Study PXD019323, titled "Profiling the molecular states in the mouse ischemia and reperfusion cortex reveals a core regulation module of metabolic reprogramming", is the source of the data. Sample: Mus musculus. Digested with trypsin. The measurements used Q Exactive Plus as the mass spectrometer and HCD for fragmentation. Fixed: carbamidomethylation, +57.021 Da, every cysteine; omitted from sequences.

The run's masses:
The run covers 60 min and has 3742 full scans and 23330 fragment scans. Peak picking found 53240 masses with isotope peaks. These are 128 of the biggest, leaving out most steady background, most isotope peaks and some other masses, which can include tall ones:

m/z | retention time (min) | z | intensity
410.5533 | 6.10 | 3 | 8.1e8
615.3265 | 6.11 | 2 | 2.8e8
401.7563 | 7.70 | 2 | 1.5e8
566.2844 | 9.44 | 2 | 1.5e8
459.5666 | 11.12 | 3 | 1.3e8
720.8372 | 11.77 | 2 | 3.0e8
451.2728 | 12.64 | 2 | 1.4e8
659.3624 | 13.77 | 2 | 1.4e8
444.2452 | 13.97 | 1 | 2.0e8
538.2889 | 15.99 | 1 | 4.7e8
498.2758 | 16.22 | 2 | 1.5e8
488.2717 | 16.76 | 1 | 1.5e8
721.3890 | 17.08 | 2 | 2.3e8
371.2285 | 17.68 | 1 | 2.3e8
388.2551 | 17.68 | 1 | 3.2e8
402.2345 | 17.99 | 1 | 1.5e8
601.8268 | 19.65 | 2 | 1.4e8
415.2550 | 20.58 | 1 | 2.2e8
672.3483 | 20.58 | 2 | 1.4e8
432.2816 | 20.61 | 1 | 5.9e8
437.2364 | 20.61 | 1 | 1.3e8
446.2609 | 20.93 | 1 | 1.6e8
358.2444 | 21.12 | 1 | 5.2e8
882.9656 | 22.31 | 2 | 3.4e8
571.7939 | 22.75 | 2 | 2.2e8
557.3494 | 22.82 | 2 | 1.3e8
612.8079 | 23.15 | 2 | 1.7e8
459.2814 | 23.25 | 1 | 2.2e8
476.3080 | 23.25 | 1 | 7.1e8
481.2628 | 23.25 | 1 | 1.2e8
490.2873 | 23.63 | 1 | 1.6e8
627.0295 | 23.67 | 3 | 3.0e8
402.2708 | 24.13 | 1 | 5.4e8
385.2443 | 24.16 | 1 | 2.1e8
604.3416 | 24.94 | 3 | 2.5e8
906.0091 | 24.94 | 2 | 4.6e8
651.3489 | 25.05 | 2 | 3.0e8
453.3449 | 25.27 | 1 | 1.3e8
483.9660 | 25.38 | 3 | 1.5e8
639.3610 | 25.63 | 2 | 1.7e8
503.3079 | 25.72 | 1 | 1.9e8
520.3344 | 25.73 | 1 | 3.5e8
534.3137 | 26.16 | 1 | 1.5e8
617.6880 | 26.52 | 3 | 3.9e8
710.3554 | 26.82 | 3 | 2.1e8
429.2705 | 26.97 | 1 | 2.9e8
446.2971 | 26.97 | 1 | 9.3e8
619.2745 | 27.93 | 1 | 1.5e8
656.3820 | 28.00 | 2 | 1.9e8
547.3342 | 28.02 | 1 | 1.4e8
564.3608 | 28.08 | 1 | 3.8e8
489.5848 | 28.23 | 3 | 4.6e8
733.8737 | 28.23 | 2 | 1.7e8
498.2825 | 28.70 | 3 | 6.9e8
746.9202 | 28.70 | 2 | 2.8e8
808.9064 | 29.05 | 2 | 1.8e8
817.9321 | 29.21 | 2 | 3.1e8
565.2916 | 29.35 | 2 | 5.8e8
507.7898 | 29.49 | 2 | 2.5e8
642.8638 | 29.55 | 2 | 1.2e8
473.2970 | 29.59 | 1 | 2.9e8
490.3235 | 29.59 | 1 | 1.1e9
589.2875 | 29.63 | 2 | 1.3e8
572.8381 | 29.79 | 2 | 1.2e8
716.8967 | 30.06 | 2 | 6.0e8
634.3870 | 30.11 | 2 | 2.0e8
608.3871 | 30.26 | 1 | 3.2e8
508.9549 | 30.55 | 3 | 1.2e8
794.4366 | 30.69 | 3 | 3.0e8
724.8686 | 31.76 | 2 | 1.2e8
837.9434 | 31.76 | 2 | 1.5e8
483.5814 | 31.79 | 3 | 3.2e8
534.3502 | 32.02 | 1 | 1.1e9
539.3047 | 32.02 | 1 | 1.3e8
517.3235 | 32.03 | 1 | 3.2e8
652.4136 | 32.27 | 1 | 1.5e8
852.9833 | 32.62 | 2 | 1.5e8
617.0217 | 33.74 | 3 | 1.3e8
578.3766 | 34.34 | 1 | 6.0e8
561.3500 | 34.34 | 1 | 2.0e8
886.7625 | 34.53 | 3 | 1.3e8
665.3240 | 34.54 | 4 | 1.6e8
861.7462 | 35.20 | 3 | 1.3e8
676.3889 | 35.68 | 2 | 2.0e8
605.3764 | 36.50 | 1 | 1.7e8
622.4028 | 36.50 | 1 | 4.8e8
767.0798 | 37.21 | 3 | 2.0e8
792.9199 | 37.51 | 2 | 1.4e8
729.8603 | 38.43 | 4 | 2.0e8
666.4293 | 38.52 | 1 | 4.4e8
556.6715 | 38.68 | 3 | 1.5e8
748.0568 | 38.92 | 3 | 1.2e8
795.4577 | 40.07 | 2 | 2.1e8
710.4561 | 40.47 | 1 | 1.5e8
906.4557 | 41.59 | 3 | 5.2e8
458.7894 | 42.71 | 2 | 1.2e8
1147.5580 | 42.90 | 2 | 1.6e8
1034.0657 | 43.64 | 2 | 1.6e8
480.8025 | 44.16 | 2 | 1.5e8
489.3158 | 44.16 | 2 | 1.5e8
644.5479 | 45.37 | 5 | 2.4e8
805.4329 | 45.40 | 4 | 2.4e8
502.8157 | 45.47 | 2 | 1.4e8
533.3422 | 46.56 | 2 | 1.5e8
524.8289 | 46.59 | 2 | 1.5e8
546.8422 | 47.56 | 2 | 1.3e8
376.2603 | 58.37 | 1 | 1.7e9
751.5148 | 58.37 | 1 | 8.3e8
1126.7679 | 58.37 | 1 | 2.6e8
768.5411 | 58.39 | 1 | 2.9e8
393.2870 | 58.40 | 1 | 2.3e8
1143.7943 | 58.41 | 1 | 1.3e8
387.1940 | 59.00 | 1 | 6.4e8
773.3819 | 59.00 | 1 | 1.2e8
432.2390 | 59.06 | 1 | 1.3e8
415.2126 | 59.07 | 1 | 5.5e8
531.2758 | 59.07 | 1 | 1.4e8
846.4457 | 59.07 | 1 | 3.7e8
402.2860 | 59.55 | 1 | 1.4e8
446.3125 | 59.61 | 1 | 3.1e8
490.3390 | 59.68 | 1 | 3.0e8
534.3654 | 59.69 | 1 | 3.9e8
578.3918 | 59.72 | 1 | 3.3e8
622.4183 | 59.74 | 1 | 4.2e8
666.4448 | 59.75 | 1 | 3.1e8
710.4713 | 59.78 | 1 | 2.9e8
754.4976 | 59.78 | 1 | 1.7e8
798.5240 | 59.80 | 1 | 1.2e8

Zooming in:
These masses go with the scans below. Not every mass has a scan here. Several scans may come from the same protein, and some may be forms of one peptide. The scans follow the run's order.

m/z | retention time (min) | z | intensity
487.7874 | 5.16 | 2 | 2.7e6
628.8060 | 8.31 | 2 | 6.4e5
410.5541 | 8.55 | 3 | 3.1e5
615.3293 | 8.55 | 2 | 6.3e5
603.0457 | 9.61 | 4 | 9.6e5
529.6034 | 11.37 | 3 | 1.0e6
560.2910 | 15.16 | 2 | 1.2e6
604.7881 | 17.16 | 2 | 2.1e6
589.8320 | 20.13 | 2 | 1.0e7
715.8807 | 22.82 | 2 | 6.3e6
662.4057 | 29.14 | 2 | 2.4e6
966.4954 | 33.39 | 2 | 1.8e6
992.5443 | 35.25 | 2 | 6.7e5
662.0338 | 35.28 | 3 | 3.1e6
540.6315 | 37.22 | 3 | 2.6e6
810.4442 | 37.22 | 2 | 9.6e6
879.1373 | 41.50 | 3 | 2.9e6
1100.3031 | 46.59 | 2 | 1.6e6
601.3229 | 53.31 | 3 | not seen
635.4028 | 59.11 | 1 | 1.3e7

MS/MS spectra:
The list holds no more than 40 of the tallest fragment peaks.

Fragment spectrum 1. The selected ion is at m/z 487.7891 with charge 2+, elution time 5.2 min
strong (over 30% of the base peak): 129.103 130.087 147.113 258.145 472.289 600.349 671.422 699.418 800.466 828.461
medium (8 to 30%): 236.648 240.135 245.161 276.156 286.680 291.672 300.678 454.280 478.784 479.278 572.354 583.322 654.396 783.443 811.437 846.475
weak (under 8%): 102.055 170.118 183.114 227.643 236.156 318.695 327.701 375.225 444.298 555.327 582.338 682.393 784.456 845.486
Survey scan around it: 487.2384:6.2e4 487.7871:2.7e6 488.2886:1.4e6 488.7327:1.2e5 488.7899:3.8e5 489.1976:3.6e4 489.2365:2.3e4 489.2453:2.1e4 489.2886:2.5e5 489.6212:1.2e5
Peak identities: 102.055 (immonium E), 129.103 (y1-H2O), 130.087 (y1-NH3), 147.113 (y1), 258.145 (y2-H2O), 276.156 (y2), 291.672 (b4-H2O^2+), 300.678 (b4^2+), 375.225 (y3), 444.298 (a3), 454.280 (b3-H2O), 472.289 (b3), 478.784 (precursor-H2O^2+), 479.278 (precursor-NH3^2+), 572.354 (a4), 582.338 (b4-H2O), 583.322 (b4-NH3), 600.349 (b4), 671.422 (a5), 682.393 (b5-NH3), 699.418 (b5), 800.466 (a6), 811.437 (b6-NH3), 828.461 (b6)
Suggested sequence: RTK(+86.04)QVEK
Conf.: 90%
Source protein: Neuromodulin (Gap43, P06837)

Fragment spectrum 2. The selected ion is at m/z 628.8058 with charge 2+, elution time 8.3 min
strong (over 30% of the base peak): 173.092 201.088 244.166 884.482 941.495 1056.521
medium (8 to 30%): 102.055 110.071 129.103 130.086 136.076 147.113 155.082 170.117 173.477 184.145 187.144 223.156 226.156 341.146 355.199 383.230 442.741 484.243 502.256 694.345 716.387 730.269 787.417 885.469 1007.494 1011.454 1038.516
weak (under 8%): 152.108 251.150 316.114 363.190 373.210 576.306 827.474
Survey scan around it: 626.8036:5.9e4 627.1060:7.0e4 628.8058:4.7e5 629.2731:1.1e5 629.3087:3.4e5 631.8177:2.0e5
Peak identities: 102.055 (immonium E), 129.103 (y1-H2O), 130.086 (y1-NH3), 147.113 (y1), 155.082 (internal GP), 173.092 (a2), 201.088 (b2), 226.156 (y2-H2O), 244.166 (y2), 316.114 (b3), 341.146 (internal DGPA), 355.199 (y3-H2O), 373.210 (y3), 383.230 (internal PAK(+86.04)), 442.741 (y7^2+), 484.243 (y4-H2O), 502.256 (y4), 716.387 (y5), 787.417 (y6), 884.482 (y7), 941.495 (y8), 1038.516 (y9-H2O), 1056.521 (y9)
Suggested sequence: AEDGPAK(+86.04)EEPK
Conf.: 90%
Source protein: Neuromodulin (Gap43, P06837)

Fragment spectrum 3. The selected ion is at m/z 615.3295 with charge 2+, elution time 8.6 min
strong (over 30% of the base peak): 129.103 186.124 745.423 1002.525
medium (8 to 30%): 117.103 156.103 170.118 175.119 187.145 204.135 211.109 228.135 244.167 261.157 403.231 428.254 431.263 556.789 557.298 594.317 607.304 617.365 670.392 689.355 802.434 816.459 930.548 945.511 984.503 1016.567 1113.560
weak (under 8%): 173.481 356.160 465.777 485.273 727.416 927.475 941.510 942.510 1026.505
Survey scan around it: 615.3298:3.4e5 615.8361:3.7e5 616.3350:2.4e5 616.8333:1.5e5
Peak identities: 175.119 (y1), 211.109 (b2-NH3), 228.135 (b2), 403.231 (y3), 556.789 (y9-H2O^2+), 617.365 (y4), 727.416 (y5-H2O), 745.423 (y5), 816.459 (y6), 945.511 (y7), 1002.525 (y8), 1113.560 (y9-NH3)
Suggested sequence: VQGEAQK(+86.04)VER
Conf.: 90%
Source protein: IQ motif and SEC7 domain-containing protein 2 (Iqsec2, Q5DU25) (or a close relative)

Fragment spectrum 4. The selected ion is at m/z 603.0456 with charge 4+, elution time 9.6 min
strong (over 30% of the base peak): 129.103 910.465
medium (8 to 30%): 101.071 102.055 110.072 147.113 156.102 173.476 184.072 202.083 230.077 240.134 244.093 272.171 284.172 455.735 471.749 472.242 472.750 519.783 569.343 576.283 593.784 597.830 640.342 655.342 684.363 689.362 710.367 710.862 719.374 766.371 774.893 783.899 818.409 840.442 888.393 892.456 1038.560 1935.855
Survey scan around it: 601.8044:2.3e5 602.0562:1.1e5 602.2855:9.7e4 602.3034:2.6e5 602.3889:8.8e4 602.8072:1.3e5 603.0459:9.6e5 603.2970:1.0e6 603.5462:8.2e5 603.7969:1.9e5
Peak identities: 101.071 (immonium Q), 102.055 (immonium E), 110.072 (immonium H), 129.103 (y1-H2O), 147.113 (y1), 202.083 (a2), 230.077 (b2), 244.093 (internal DQ), 284.172 (y2), 455.735 (y7^2+), 519.783 (y8^2+), 569.343 (y4), 597.830 (y10^2+), 655.342 (y11^2+), 684.363 (y5), 710.367 (y12-H2O^2+), 710.862 (y12-NH3^2+), 719.374 (y12^2+), 774.893 (y13-H2O^2+), 783.899 (y13^2+), 840.442 (y14^2+), 892.456 (y7-H2O), 910.465 (y7), 1038.560 (y8)
Suggested sequence: NDEDQKIEQDGVKPEDK(+86.04)AHK
Conf.: 90%
Source protein: Neuromodulin (Gap43, P06837)

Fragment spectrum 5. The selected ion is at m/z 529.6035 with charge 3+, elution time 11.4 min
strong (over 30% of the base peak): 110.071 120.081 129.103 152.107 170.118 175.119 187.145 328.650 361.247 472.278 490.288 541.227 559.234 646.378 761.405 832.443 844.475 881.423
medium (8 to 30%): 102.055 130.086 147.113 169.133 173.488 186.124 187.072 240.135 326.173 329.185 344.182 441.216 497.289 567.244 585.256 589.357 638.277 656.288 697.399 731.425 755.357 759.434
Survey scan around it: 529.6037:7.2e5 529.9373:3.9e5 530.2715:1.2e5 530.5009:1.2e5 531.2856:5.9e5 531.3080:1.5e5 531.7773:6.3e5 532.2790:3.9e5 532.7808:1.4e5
Peak identities: 102.055 (a1), 129.103 (y1-H2O), 130.086 (y1-NH3), 147.113 (y1), 187.072 (internal DA), 240.135 (b2-H2O), 326.173 (internal EK(+86.04)-H2O), 328.650 (b6^2+), 344.182 (internal EK(+86.04)), 361.247 (y2), 472.278 (y3-H2O), 490.288 (y3), 541.227 (b5-H2O), 559.234 (b5), 589.357 (y4), 638.277 (b6-H2O), 646.378 (y5), 656.288 (b6), 755.357 (b7), 761.405 (y6), 832.443 (y7)
Suggested sequence: EKDDAPVADGVEK(+86.04)K
Conf.: 90%
Source protein: Neuromodulin (Gap43, P06837)

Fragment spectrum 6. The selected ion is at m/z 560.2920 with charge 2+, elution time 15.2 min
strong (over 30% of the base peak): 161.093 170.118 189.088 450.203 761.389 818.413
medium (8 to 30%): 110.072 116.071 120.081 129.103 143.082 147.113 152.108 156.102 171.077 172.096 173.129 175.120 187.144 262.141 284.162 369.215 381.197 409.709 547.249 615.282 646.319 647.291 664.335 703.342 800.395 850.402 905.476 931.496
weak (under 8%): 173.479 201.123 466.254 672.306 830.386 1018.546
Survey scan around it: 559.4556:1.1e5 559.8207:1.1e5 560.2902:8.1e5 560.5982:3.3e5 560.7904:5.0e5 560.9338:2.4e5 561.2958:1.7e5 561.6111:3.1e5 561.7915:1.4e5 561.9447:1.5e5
Peak identities: 129.103 (y1-H2O), 147.113 (y1), 161.093 (a2), 171.077 (b2-H2O), 173.129 (internal SL-CO), 189.088 (b2), 201.123 (internal SL), 262.141 (y2), 284.162 (b3-H2O), 369.215 (internal GPK(+86.04)), 381.197 (y6^2+), 409.709 (y7^2+), 450.203 (y4), 466.254 (y8^2+), 615.282 (internal PK(+86.04)GMD), 646.319 (y5-H2O), 664.335 (y5), 761.389 (y6), 800.395 (y7-H2O), 818.413 (y7), 931.496 (y8)
Suggested sequence: TSLGPK(+86.04)GMDK
Conf.: 90%
Source protein: T-complex protein 1 subunit delta (Cct4, P80315)

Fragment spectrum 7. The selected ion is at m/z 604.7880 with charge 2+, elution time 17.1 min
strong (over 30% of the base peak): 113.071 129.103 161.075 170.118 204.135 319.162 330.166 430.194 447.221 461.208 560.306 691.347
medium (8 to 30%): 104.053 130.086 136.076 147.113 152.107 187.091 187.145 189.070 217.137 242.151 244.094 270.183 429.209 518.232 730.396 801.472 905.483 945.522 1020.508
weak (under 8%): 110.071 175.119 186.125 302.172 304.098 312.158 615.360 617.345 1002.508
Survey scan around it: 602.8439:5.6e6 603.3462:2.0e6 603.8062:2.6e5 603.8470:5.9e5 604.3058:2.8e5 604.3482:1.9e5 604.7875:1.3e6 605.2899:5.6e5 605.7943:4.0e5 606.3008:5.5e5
Peak identities: 104.053 (immonium M), 129.103 (y1-H2O), 130.086 (y1-NH3), 147.113 (y1), 161.075 (a2), 186.125 (y2-H2O), 189.070 (b2), 204.135 (y2), 242.151 (internal IQ), 244.094 (internal QD), 302.172 (internal DK(+86.04)-CO), 304.098 (b3), 319.162 (y3), 330.166 (internal DK(+86.04)), 429.209 (y4-H2O), 430.194 (y4-NH3), 447.221 (y4), 461.208 (internal MDK(+86.04)), 518.232 (b4), 560.306 (y5), 691.347 (y6), 905.483 (y7), 1020.508 (y8)
Suggested sequence: GMDK(+86.04)MIQDGK
Conf.: 90%
Source protein: T-complex protein 1 subunit delta (Cct4, P80315)

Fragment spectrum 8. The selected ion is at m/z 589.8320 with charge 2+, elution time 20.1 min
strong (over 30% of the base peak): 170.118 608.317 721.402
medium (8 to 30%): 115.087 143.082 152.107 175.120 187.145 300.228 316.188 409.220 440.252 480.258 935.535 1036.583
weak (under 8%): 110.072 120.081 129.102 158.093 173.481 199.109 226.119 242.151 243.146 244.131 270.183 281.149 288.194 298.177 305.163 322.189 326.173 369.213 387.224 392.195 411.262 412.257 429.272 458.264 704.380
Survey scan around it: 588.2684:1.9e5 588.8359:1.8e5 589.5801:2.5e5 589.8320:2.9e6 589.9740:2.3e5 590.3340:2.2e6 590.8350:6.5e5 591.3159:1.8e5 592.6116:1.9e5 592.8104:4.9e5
Peak identities: 115.087 (a2), 120.081 (immonium F), 143.082 (b2), 158.093 (y1-NH3), 175.120 (y1), 226.119 (b3-H2O), 242.151 (internal IQ), 244.131 (b3), 288.194 (internal TK(+86.04)-CO), 298.177 (internal TK(+86.04)-H2O), 305.163 (y2-NH3), 316.188 (internal TK(+86.04)), 322.189 (y2), 369.213 (internal ATK(+86.04)-H2O), 387.224 (internal ATK(+86.04)), 392.195 (y3-NH3), 409.220 (y3), 411.262 (internal TK(+86.04)I-H2O), 429.272 (internal TK(+86.04)I), 440.252 (b4-H2O), 458.264 (b4), 480.258 (y4), 608.317 (y5), 704.380 (y6-NH3), 721.402 (y6), 935.535 (y7), 1036.583 (y8)
Suggested sequence: AATK(+86.04)IQASFR
Conf.: 90%
Source protein: Neuromodulin (Gap43, P06837)

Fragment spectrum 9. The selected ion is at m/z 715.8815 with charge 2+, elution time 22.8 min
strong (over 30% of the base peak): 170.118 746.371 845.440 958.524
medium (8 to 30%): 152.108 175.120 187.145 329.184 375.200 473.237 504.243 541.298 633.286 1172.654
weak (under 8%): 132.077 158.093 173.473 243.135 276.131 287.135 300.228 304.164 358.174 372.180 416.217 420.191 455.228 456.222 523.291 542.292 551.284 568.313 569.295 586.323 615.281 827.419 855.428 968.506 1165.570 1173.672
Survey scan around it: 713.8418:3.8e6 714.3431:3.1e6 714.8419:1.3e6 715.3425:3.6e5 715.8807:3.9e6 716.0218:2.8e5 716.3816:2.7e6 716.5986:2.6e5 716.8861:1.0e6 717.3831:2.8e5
Peak identities: 158.093 (y1-NH3), 175.120 (y1), 243.135 (internal IE), 287.135 (y2-NH3), 304.164 (y2), 329.184 (internal NK(+86.04)), 358.174 (y3-NH3), 372.180 (internal IEE), 375.200 (y3), 416.217 (internal SNK(+86.04)), 455.228 (b4-H2O), 473.237 (b4), 504.243 (y4), 568.313 (b5-H2O), 569.295 (b5-NH3), 586.323 (b5), 615.281 (y5-H2O), 633.286 (y5), 746.371 (y6), 845.440 (y7), 958.524 (y8), 1172.654 (y9)
Suggested sequence: GSNK(+86.04)LVIEEAER
Conf.: 90%
Source protein: T-complex protein 1 subunit delta (Cct4, P80315)

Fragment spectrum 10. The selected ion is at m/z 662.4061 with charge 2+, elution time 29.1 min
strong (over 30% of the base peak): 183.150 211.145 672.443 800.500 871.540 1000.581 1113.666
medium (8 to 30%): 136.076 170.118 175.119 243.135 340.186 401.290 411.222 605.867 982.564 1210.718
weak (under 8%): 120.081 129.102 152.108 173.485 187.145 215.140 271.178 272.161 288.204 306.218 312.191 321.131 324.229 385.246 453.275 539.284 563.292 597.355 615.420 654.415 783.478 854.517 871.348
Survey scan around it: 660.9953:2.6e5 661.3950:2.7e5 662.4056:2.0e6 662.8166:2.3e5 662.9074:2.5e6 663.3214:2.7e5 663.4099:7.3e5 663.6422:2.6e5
Peak identities: 175.119 (y1), 183.150 (a2), 211.145 (b2), 215.140 (internal LE-CO), 243.135 (internal LE), 271.178 (y2-NH3), 272.161 (internal GK(+86.04)), 288.204 (y2), 306.218 (b3-H2O), 324.229 (b3), 340.186 (internal PLE), 385.246 (internal GK(+86.04)L), 401.290 (y3), 411.222 (internal PLEA), 453.275 (b4), 539.284 (internal PLEAQ), 597.355 (y10-NH3^2+), 605.867 (y10^2+), 615.420 (y4), 672.443 (y5), 783.478 (y6-NH3), 800.500 (y6), 854.517 (y7-NH3), 871.540 (y7), 982.564 (y8-H2O), 1000.581 (y8), 1113.666 (y9), 1210.718 (y10)
Suggested sequence: LPLEAQGK(+86.04)LIR
Conf.: 90%
Source protein: Ubiquitin-protein ligase E3A (Ube3a, O08759)

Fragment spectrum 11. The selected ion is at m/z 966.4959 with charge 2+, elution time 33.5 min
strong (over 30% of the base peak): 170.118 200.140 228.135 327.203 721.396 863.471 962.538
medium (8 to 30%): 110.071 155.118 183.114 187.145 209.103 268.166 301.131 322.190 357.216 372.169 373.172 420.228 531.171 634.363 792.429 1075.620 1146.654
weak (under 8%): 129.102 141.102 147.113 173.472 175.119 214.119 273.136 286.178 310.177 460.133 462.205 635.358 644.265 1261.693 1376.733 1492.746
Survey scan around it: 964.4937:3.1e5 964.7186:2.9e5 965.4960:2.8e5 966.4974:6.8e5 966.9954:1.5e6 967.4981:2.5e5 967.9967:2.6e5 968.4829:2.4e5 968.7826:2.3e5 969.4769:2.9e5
Peak identities: 129.102 (y1-H2O), 147.113 (y1), 200.140 (a2), 214.119 (internal VN), 228.135 (b2), 310.177 (b3-NH3), 327.203 (b3), 420.228 (y3), 460.133 (internal NDDD), 462.205 (internal SK(+86.04)C), 634.363 (y4), 721.396 (y5), 792.429 (y6), 863.471 (y7), 962.538 (y8), 1075.620 (y9), 1146.654 (y10), 1261.693 (y11)
Suggested sequence: NLVNDDDAIVAASK(+86.04)CLK
Conf.: 90%
Source protein: Ubiquitin-protein ligase E3A (Ube3a, O08759)

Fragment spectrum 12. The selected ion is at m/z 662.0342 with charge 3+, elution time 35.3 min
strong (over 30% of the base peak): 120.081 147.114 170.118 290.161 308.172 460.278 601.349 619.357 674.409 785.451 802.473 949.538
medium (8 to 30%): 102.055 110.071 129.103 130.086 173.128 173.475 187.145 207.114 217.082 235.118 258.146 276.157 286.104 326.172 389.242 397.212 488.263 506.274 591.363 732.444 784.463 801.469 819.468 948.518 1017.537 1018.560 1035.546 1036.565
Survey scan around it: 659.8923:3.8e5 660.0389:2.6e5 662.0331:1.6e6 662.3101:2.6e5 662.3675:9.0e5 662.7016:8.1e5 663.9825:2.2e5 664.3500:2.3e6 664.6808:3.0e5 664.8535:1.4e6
Peak identities: 102.055 (immonium E), 110.071 (immonium H), 120.081 (immonium F), 129.103 (y1-H2O), 130.086 (y1-NH3), 147.114 (y1), 217.082 (internal SE), 235.118 (internal HP), 258.146 (y2-H2O), 276.157 (y2), 290.161 (b3-H2O), 308.172 (b3), 389.242 (y3), 460.278 (y4), 488.263 (b5-H2O), 506.274 (b5), 591.363 (a6), 601.349 (b6-H2O), 619.357 (b6), 674.409 (y5), 732.444 (b7), 784.463 (y6-H2O), 785.451 (y6-NH3), 801.469 (b8-H2O), 802.473 (y6), 819.468 (b8), 948.518 (b9), 949.538 (y7), 1017.537 (b10-H2O), 1018.560 (y8-H2O), 1035.546 (b10), 1036.565 (y8)
Suggested sequence: GIHPTIISESFQK(+86.04)ALEK
Conf.: 90%
Source protein: T-complex protein 1 subunit delta (Cct4, P80315)

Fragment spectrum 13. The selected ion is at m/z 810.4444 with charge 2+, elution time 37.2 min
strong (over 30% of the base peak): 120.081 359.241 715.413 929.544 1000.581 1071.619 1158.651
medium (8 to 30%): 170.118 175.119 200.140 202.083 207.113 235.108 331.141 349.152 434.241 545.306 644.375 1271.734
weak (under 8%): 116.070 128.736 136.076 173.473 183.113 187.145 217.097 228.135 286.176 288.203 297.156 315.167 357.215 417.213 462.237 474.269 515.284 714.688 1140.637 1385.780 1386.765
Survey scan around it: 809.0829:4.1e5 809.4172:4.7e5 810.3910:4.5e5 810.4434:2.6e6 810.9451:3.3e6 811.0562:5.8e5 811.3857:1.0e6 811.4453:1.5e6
Peak identities: 120.081 (immonium F), 175.119 (y1), 200.140 (internal NI-CO), 202.083 (internal SN), 207.113 (a2), 217.097 (b2-H2O), 228.135 (internal NI), 235.108 (b2), 286.176 (internal AK(+86.04)), 288.203 (y2), 297.156 (internal SNI-H2O), 315.167 (internal SNI), 331.141 (b3-H2O), 349.152 (b3), 357.215 (internal AAK(+86.04)), 359.241 (y3), 434.241 (a4), 462.237 (b4), 474.269 (y4), 545.306 (y5), 644.375 (y6), 715.413 (y7), 929.544 (y8), 1000.581 (y9), 1071.619 (y10), 1140.637 (y11-H2O), 1158.651 (y11), 1271.734 (y12), 1385.780 (y13)
Suggested sequence: FSNISAAK(+86.04)AVADAIR
Conf.: 90%
Source protein: T-complex protein 1 subunit delta (Cct4, P80315)

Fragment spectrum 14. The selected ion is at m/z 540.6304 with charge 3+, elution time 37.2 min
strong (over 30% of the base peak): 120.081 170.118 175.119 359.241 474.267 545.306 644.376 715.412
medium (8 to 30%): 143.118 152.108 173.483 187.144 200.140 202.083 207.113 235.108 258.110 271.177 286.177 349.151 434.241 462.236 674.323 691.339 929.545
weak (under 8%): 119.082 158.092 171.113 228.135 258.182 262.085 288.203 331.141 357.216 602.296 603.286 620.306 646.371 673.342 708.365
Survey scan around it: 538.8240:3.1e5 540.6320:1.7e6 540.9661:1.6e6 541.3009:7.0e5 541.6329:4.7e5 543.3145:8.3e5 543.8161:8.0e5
The same neutral mass as scan 13, in a different charge state and at about the same time. The peaks in common include that scan's y1, y2, y3, y4, y5, y6, y7 and y8.
Peak identities: 120.081 (immonium F), 143.118 (internal AV-CO), 158.092 (y1-NH3), 171.113 (internal AV), 175.119 (y1), 200.140 (internal NI-CO), 202.083 (internal SN), 207.113 (a2), 228.135 (internal NI), 235.108 (b2), 258.110 (internal ADA), 258.182 (internal AK(+86.04)-CO), 271.177 (y2-NH3), 286.177 (internal AK(+86.04)), 288.203 (y2), 331.141 (b3-H2O), 349.151 (b3), 357.216 (internal AAK(+86.04)), 359.241 (y3), 434.241 (a4), 462.236 (b4), 474.267 (y4), 545.306 (y5), 602.296 (b6-H2O), 620.306 (b6), 644.376 (y6), 691.339 (b7), 715.412 (y7), 929.545 (y8)
Suggested sequence: FSNISAAK(+86.04)AVADAIR
Conf.: 90%
Source protein: T-complex protein 1 subunit delta (Cct4, P80315)

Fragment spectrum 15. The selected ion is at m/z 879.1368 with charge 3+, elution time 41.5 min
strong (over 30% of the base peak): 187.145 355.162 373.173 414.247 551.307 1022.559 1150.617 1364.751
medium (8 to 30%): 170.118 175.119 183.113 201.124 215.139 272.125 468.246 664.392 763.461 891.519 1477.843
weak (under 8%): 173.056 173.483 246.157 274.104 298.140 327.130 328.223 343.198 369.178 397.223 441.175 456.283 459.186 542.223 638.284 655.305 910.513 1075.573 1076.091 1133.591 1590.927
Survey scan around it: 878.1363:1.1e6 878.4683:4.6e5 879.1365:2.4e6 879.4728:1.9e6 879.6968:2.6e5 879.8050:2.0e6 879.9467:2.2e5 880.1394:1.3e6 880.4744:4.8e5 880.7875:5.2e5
Peak identities: 173.056 (b2), 175.119 (y1), 183.113 (internal VT-H2O), 187.145 (internal TI-CO), 201.124 (internal VT), 215.139 (internal TI), 246.157 (y2), 272.125 (b3), 328.223 (internal LK(+86.04)), 343.198 (internal K(+86.04)Q), 355.162 (b4-H2O), 373.173 (b4), 397.223 (y4-NH3), 414.247 (y4), 456.283 (internal LK(+86.04)Q), 468.246 (b5-H2O), 551.307 (y5), 664.392 (y6), 763.461 (y7), 891.519 (y8), 910.513 (y16^2+), 1022.559 (y9), 1075.573 (y19^2+), 1133.591 (y10-NH3), 1150.617 (y10), 1364.751 (y11), 1477.843 (y12), 1590.927 (y13)
Suggested sequence: GDVTITNDGATILK(+86.04)QMQVLHPAAR
Conf.: 90%
Source protein: T-complex protein 1 subunit delta (Cct4, P80315)

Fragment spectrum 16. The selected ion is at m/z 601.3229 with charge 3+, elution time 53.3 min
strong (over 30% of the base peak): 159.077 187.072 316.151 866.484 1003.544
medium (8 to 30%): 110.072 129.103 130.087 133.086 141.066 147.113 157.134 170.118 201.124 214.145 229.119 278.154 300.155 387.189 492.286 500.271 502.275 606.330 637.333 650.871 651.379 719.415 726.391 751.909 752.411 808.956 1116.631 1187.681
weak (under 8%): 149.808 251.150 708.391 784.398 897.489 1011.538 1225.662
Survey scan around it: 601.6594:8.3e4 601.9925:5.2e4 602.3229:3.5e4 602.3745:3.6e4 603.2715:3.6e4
Peak identities: 110.072 (immonium H), 129.103 (y1-H2O), 130.087 (y1-NH3), 147.113 (y1), 159.077 (a2), 187.072 (b2), 201.124 (internal LS), 229.119 (internal DL), 251.150 (internal LH), 278.154 (y2), 300.155 (b3), 316.151 (internal LSD), 387.189 (b4), 492.286 (y3), 502.275 (y7^2+), 606.330 (y4), 708.391 (y11^2+), 719.415 (y5), 751.909 (y12^2+), 752.411 (y12^2+ M+1), 866.484 (y6), 1003.544 (y7), 1116.631 (y8)
Suggested sequence: DALSDLALHFLNK(+86.04)MK
Conf.: 90%
Source protein: T-complex protein 1 subunit delta (Cct4, P80315)

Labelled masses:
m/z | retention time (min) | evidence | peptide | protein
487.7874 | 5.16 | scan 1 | RTK(+86.04)QVEK | Gap43
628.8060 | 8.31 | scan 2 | AEDGPAK(+86.04)EEPK | Gap43
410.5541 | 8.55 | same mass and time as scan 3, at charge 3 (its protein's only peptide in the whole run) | VQGEAQK(+86.04)VER | Iqsec2 (or a close relative) (rests on one peptide)
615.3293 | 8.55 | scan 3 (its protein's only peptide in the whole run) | VQGEAQK(+86.04)VER | Iqsec2 (or a close relative) (rests on one peptide)
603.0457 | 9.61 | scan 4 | NDEDQKIEQDGVKPEDK(+86.04)AHK | Gap43
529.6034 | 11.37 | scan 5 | EKDDAPVADGVEK(+86.04)K | Gap43
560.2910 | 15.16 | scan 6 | TSLGPK(+86.04)GMDK | Cct4
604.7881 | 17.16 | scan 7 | GMDK(+86.04)MIQDGK | Cct4
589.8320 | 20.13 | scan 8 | AATK(+86.04)IQASFR | Gap43
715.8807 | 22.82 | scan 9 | GSNK(+86.04)LVIEEAER | Cct4
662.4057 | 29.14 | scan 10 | LPLEAQGK(+86.04)LIR | Ube3a
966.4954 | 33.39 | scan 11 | NLVNDDDAIVAASK(+86.04)CLK | Ube3a
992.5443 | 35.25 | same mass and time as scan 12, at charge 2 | GIHPTIISESFQK(+86.04)ALEK | Cct4
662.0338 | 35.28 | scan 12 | GIHPTIISESFQK(+86.04)ALEK | Cct4
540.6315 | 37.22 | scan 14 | FSNISAAK(+86.04)AVADAIR | Cct4
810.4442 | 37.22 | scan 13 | FSNISAAK(+86.04)AVADAIR | Cct4
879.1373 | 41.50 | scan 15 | GDVTITNDGATILK(+86.04)QMQVLHPAAR | Cct4
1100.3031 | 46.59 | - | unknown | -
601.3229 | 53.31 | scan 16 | DALSDLALHFLNK(+86.04)MK | Cct4
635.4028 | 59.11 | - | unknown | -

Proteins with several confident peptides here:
- Scans 1, 2, 4, 5 and 8: 5 peptides of Neuromodulin (Gap43, P06837). These scans cover residues 7-43, 68-81 and 147-157 of its 227 residues.
- Scans 6, 7, 9, 12, 13, 14, 15 and 16: 7 peptides of T-complex protein 1 subunit delta (Cct4, P80315). These scans cover residues 35-89, 127-143, 307-321 and 392-403 of its 539 residues.
- Scans 10 and 11: 2 peptides of Ubiquitin-protein ligase E3A (Ube3a, O08759). These scans cover residues 311-321 and 355-371 of its 870 residues.